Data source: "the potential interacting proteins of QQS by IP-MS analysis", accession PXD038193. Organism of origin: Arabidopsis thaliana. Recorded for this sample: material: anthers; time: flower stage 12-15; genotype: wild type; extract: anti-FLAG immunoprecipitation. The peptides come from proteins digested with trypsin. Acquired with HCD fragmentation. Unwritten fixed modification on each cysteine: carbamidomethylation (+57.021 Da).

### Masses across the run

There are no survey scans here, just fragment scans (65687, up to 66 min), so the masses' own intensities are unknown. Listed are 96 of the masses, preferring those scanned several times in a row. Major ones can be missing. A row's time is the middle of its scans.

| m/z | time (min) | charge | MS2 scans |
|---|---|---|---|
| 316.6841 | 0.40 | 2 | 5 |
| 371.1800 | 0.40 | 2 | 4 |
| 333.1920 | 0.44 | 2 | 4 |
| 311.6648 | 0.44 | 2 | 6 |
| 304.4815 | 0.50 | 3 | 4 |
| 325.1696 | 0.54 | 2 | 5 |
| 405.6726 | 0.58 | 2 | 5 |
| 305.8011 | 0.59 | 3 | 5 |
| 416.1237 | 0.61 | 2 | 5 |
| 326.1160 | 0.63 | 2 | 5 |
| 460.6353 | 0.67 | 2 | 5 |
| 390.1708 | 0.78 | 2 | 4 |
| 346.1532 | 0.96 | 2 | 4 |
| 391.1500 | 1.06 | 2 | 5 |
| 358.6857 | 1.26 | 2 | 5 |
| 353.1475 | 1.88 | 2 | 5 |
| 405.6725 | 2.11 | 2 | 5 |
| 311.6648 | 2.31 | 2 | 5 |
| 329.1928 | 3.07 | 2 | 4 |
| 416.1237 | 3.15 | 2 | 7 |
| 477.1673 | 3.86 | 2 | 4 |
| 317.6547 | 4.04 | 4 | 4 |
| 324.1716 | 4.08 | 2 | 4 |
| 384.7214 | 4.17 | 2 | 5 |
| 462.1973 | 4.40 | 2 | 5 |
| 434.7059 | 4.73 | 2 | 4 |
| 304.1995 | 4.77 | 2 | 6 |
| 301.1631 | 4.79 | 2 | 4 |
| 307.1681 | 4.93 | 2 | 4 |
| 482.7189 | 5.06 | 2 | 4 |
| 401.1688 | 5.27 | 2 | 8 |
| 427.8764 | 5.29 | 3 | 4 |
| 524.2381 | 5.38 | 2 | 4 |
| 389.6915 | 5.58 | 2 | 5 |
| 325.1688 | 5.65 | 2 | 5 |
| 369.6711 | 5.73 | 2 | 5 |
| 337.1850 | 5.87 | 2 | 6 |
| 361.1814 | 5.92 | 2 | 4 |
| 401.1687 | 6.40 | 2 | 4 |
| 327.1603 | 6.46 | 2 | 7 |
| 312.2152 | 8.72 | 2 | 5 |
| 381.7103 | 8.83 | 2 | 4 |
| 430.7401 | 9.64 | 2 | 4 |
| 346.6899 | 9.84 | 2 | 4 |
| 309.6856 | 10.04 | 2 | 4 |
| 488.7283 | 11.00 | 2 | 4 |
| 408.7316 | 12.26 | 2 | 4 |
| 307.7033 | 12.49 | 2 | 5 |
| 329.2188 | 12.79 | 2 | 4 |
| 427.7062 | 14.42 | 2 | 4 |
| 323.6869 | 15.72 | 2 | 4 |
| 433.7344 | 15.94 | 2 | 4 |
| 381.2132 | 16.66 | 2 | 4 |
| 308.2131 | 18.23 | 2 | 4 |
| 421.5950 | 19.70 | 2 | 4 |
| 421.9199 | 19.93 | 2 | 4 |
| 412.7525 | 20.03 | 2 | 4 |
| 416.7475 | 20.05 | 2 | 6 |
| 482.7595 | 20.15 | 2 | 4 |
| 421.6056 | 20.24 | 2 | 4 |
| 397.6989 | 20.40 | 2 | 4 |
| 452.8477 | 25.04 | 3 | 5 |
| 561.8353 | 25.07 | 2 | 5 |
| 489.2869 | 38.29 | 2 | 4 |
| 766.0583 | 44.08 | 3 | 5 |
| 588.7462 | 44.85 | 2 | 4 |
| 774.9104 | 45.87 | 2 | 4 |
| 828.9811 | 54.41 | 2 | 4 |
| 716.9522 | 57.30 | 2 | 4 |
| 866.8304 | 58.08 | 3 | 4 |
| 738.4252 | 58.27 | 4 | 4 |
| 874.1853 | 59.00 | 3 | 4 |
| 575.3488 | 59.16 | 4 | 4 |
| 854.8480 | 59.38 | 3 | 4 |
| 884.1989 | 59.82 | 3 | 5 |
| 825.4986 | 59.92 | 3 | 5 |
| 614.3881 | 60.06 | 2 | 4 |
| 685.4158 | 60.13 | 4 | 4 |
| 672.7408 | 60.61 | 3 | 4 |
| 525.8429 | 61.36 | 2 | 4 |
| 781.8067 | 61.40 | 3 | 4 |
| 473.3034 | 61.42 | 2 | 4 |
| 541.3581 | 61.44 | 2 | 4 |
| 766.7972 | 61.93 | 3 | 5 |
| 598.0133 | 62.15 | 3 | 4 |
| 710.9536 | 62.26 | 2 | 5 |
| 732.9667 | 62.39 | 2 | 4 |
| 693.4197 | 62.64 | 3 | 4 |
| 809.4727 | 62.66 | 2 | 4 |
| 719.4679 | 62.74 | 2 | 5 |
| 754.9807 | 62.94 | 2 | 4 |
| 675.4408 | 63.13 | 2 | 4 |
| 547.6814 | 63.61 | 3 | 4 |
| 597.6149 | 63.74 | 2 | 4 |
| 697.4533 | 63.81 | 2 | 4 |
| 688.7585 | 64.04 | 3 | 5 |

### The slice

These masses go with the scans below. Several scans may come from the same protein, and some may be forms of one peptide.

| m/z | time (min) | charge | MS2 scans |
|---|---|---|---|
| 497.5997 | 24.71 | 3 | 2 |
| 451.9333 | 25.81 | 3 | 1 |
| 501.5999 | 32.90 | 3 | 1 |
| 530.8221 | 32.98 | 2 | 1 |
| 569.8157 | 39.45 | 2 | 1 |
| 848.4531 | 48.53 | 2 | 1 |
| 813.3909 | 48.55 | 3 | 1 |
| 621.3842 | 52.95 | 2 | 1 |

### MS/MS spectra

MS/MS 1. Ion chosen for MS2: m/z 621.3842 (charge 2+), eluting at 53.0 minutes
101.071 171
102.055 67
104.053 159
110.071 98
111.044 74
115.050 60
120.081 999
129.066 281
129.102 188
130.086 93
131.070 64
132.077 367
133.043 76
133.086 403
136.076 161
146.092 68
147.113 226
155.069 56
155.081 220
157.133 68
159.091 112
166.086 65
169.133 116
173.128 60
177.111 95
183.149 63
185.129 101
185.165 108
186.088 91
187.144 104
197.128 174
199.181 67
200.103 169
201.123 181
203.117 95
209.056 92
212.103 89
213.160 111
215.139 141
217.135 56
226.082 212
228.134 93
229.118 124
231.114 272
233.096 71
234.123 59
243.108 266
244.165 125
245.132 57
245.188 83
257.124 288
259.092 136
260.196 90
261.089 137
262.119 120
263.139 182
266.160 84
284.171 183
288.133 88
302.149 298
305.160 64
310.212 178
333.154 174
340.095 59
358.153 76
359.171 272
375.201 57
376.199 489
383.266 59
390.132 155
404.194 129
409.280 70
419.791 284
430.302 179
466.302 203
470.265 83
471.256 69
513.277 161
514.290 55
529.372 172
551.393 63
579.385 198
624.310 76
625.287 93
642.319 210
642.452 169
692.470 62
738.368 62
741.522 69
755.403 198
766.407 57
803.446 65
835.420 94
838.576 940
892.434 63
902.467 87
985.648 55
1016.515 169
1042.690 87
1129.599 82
Best match: GAAGFPVIVGILK 99%
From: Golgin candidate 6 (GC6, B0F9L4)
Annotated peaks: y1 +K 147.11, y2 +L 260.20, y4 +GI 430.30, y5 +V 529.37, y6 +I 642.45, y7 +V 741.52, y8 +P 838.58, y8 2+ 419.79, y9 +F 985.65, b2 +GA 129.07, b3 +A 200.10, b4 +G 257.12, b5 +F 404.19, y1-H2O 129.10, y1-NH3 130.09, a2 101.07, a5 376.20, internal-GFP 302.15, internal-PVI 310.21, internal-IVGI 383.27, internal-PVIV 409.28, internal-PVIVG 466.30, internal-PVIVGI 579.39, Imm-F 120.08

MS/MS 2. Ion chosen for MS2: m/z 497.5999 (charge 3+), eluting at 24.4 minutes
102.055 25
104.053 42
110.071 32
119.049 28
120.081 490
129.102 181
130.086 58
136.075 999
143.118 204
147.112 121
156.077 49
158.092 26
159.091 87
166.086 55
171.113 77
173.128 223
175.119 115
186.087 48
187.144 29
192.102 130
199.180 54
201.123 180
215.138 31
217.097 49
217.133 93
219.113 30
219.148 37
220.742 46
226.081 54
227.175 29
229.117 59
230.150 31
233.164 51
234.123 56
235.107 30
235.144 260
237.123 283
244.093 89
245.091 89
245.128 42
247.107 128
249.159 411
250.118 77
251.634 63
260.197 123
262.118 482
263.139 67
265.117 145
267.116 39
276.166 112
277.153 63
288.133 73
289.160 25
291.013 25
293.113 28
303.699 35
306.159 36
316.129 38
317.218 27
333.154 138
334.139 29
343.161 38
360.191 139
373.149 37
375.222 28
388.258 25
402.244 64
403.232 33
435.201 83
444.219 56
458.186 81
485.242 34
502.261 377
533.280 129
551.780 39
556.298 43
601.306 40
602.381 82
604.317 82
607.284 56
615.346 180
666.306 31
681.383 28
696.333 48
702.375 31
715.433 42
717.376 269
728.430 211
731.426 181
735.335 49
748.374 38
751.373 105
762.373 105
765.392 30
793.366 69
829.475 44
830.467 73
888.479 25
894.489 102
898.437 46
Best match: unassigned

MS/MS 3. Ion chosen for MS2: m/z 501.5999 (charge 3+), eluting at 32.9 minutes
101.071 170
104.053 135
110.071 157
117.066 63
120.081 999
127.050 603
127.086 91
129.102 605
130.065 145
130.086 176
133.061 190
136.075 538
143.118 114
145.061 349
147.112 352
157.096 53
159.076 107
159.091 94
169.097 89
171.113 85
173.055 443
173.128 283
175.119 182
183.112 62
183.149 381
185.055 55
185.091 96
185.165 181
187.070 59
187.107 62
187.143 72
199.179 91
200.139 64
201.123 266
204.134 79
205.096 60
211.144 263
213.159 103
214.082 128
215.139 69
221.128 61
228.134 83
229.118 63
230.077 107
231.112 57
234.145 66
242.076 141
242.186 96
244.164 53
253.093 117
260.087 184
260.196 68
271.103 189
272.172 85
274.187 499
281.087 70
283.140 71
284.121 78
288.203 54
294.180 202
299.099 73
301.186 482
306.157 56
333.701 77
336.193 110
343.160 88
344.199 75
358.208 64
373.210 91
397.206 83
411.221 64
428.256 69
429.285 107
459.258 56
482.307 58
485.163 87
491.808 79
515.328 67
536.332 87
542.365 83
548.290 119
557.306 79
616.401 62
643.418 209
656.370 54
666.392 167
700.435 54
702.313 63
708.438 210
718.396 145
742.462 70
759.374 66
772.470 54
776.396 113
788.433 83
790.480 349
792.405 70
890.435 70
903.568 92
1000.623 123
Best match: GDGSDAPLFTLKPGK 99%
From: L-ascorbate oxidase pectinesterase-like protein pollen-specific protein-like (SKS11, Q9LJF2)
Annotated peaks: y1 +K 147.11, y2 +G 204.13, y3 +P 301.19, y4 +K 429.29, y5 +L 542.37, y6 +T 643.42, y7 +F 790.48, y8 +L 903.57, y9 +P 1000.62, y10 2+ +A 536.33, b2 +GD 173.06, b3 +G 230.08, y1-H2O 129.10, y1-NH3 130.09, y2-NH3 187.11, y7-H2O 772.47, y9-H2O 2+ 491.81, b4-H2O 299.10, b6-H2O 485.16, a2 145.06, internal-DGS-H2O 242.08, internal-DGS 260.09, internal-DAPL 397.21, internal-PLFT 459.26, internal-PLFTLK 700.44, Imm-F 120.08

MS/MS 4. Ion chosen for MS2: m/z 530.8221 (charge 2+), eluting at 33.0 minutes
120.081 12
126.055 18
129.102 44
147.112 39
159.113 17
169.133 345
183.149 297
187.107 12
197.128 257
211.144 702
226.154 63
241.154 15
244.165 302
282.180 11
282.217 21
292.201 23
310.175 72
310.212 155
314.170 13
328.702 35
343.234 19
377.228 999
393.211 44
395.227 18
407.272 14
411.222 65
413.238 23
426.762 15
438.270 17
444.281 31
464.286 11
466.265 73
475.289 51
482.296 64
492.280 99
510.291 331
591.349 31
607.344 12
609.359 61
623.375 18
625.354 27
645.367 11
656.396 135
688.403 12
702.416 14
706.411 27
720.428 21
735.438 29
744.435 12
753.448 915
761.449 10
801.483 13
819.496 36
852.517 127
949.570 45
Best match: SVITTTGLLR 60%
From: L-ascorbate oxidase pectinesterase-like protein pollen-specific protein-like (SKS11, Q9LJF2), if the peptide is right
Annotated peaks: y7 761.45, b2 +SV 187.11, y7-NH3 744.44, b3-H2O 282.18, a2 159.11

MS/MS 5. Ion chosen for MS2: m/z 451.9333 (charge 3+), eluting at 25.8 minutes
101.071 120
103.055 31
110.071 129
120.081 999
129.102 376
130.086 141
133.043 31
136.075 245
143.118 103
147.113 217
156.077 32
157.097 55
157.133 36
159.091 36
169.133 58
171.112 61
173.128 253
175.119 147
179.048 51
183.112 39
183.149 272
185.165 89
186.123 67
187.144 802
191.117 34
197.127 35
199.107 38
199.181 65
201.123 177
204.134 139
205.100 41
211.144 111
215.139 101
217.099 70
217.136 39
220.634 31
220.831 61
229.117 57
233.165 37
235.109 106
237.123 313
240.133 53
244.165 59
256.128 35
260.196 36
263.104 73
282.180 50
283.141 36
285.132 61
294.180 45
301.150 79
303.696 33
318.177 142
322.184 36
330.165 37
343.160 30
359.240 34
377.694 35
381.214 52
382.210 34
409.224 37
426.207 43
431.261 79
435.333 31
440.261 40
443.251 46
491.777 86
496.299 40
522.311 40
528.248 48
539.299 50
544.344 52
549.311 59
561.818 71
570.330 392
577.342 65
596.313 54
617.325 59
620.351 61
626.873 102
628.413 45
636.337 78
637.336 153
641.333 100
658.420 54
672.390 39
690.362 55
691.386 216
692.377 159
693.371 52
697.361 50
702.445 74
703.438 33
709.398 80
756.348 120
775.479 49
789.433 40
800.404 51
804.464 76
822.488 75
Best match: TLGRPDGILINGK 70%; else TIGRPDGILINGK 30%
I/L variants: identical fragment masses.
From: L-ascorbate oxidase pectinesterase-like protein pollen-specific protein-like (SKS11, Q9LJF2)
Annotated peaks under the best match: y1 +K 147.11, y2 +G 204.13, y3 +N 318.18, y4 +I 431.26, y5 +L 544.34, y11 2+ 570.33, y12 2+ +L 626.87, b2 +TL 215.14, b7 697.36, y1-H2O 129.10, y1-NH3 130.09, y2-H2O 186.12, y3-NH3 301.15, y11-NH3 2+ 561.82, b2-H2O 197.13, a2 187.14, a3 244.17, internal-GRPD 426.21

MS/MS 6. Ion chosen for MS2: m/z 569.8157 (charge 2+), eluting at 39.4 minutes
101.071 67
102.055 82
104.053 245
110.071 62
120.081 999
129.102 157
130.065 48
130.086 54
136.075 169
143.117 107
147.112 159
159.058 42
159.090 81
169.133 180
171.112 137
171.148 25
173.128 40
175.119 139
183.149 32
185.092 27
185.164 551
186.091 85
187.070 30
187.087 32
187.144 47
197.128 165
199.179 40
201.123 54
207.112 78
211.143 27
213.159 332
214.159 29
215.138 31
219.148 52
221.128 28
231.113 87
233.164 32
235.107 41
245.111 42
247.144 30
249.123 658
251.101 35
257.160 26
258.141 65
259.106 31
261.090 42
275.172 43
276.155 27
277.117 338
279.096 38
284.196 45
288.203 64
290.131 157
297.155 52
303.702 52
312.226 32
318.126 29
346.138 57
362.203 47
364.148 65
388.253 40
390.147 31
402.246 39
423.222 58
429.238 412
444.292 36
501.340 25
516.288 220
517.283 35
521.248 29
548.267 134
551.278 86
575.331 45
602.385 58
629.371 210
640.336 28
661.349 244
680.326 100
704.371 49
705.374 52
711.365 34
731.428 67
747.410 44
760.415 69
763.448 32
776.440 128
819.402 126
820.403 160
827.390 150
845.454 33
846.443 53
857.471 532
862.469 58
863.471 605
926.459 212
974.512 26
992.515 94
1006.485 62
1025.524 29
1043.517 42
Best match: IVVFEGAFEK 90%
From: Golgin candidate 6 (GC6, B0F9L4)
Annotated peaks: y1 +K 147.11, y2 +E 276.16, y3 +F 423.22, y5 +GA 551.28, y6 +E 680.33, y7 +F 827.39, y8 +V 926.46, y9 +V 1025.52, b2 +IV 213.16, b3 +V 312.23, b8 863.47, b9 +E 992.52, y1-H2O 129.10, y1-NH3 130.09, y2-H2O 258.14, b8-H2O 845.45, a2 185.16, Imm-E 102.06, Imm-F 120.08
Further peaks fit a co-eluting peptide: EFMETLLQK/2 at m/z 569.80, with y2 275.17, b2 277.12, y3 388.25, y4 501.34, y5 602.39, y6 731.43, y7 862.47

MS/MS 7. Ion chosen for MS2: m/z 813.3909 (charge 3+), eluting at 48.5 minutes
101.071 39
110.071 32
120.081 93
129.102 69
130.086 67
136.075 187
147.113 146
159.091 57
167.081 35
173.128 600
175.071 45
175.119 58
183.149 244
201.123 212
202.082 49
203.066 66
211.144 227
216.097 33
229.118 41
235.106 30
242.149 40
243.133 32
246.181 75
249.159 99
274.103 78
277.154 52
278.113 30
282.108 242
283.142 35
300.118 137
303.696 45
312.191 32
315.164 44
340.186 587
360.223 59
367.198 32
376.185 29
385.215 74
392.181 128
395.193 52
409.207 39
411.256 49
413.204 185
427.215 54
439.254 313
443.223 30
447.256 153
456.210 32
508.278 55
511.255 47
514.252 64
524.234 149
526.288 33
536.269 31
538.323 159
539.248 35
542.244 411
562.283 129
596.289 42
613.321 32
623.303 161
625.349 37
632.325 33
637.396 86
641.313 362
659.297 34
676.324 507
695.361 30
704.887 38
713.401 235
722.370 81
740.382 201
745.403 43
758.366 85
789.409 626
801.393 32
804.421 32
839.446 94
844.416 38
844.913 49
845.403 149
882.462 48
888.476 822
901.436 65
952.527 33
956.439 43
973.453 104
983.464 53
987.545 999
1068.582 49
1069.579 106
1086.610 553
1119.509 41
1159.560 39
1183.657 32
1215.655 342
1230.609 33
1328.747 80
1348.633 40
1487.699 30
Best match: SLSDAYNSLEQANYHLEQEVK 90%
From: Golgin candidate 6 (GC6, B0F9L4)
Annotated peaks: y1 +K 147.11, y2 +V 246.18, y5 +EQE 632.33, y6 +L 745.40, y7 +H 882.46, y9 +NY 1159.56, y10 +A 1230.61, y12 +EQ 1487.70, y14 2+ +SL 844.42, y15 2+ +N 901.44, y19 2+ 1119.51, b2 +SL 201.12, y1-H2O 129.10, y1-NH3 130.09, b5-H2O 456.21, a2 173.13, Imm-Q 101.07, Imm-H 110.07, Imm-Y 136.08, y14 2+ iso1 844.91

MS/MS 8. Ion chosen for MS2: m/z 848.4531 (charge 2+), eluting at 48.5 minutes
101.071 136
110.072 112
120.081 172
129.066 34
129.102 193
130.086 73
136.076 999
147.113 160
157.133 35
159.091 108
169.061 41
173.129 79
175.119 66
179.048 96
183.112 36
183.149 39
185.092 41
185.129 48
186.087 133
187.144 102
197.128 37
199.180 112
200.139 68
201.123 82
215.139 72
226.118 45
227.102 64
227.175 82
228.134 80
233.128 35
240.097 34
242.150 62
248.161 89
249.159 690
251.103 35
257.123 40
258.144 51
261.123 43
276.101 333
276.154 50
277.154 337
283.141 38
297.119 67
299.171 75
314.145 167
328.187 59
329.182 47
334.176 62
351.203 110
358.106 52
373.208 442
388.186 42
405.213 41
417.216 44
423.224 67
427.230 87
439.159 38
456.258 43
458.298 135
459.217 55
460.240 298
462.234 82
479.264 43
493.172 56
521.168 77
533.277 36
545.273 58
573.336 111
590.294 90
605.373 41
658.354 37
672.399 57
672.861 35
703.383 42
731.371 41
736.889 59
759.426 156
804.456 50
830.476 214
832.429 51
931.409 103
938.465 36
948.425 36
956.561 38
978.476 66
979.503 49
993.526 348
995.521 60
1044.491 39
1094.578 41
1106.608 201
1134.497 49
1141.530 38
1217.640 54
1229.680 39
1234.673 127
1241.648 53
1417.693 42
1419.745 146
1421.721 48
Best match: YLGQQLYASVLSPEK 99%
From: L-ascorbate oxidase pectinesterase-like protein pollen-specific protein-like (SKS11, Q9LJF2)
Annotated peaks: y1 +K 147.11, y2 +E 276.15, y3 +P 373.21, y4 +S 460.24, y6 +VL 672.40, y7 +S 759.43, y9 +YA 993.53, y10 +L 1106.61, y11 +Q 1234.67, y13 +GQ 1419.75, b2 +YL 277.15, b3 +G 334.18, b4 +Q 462.23, b5 +Q 590.29, b6 +L 703.38, y1-H2O 129.10, y1-NH3 130.09, y2-H2O 258.14, y11-NH3 1217.64, y12-H2O 2+ 672.86, a2 249.16, internal-LS-CO 173.13, internal-LS-H2O 183.11, internal-SP 185.09, internal-GQ 186.09, internal-LS 201.12, internal-PE 227.10, internal-QL 242.15, internal-QQ 257.12, internal-LGQ 299.17, internal-GQQ 314.15, internal-QLY 405.21, internal-LGQQ 427.23, Imm-Q 101.07, Imm-Y 136.08

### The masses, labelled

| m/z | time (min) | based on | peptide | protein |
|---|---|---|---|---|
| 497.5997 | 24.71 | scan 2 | unassigned | - |
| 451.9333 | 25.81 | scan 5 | TLGRPDGILINGK (I or L uncertain) | SKS11 |
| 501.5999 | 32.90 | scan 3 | GDGSDAPLFTLKPGK | SKS11 |
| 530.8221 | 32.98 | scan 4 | SVITTTGLLR (uncertain) | SKS11, if the peptide is right |
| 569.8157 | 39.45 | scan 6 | IVVFEGAFEK | GC6 |
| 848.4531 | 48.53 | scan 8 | YLGQQLYASVLSPEK | SKS11 |
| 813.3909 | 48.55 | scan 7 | SLSDAYNSLEQANYHLEQEVK | GC6 |
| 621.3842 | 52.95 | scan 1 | GAAGFPVIVGILK | GC6 |

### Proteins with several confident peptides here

- Scans 1, 6 and 7: 3 peptides of Golgin candidate 6 (GC6, B0F9L4). These scans cover residues 65-77, 205-214 and 813-833 of its 914 residues.
- Scans 3, 5 and 8: 3 peptides of L-ascorbate oxidase pectinesterase-like protein pollen-specific protein-like (SKS11, Q9LJF2). These scans cover residues 185-197, 201-215 and 510-524 of its 554 residues. Scan 4 may belong here too.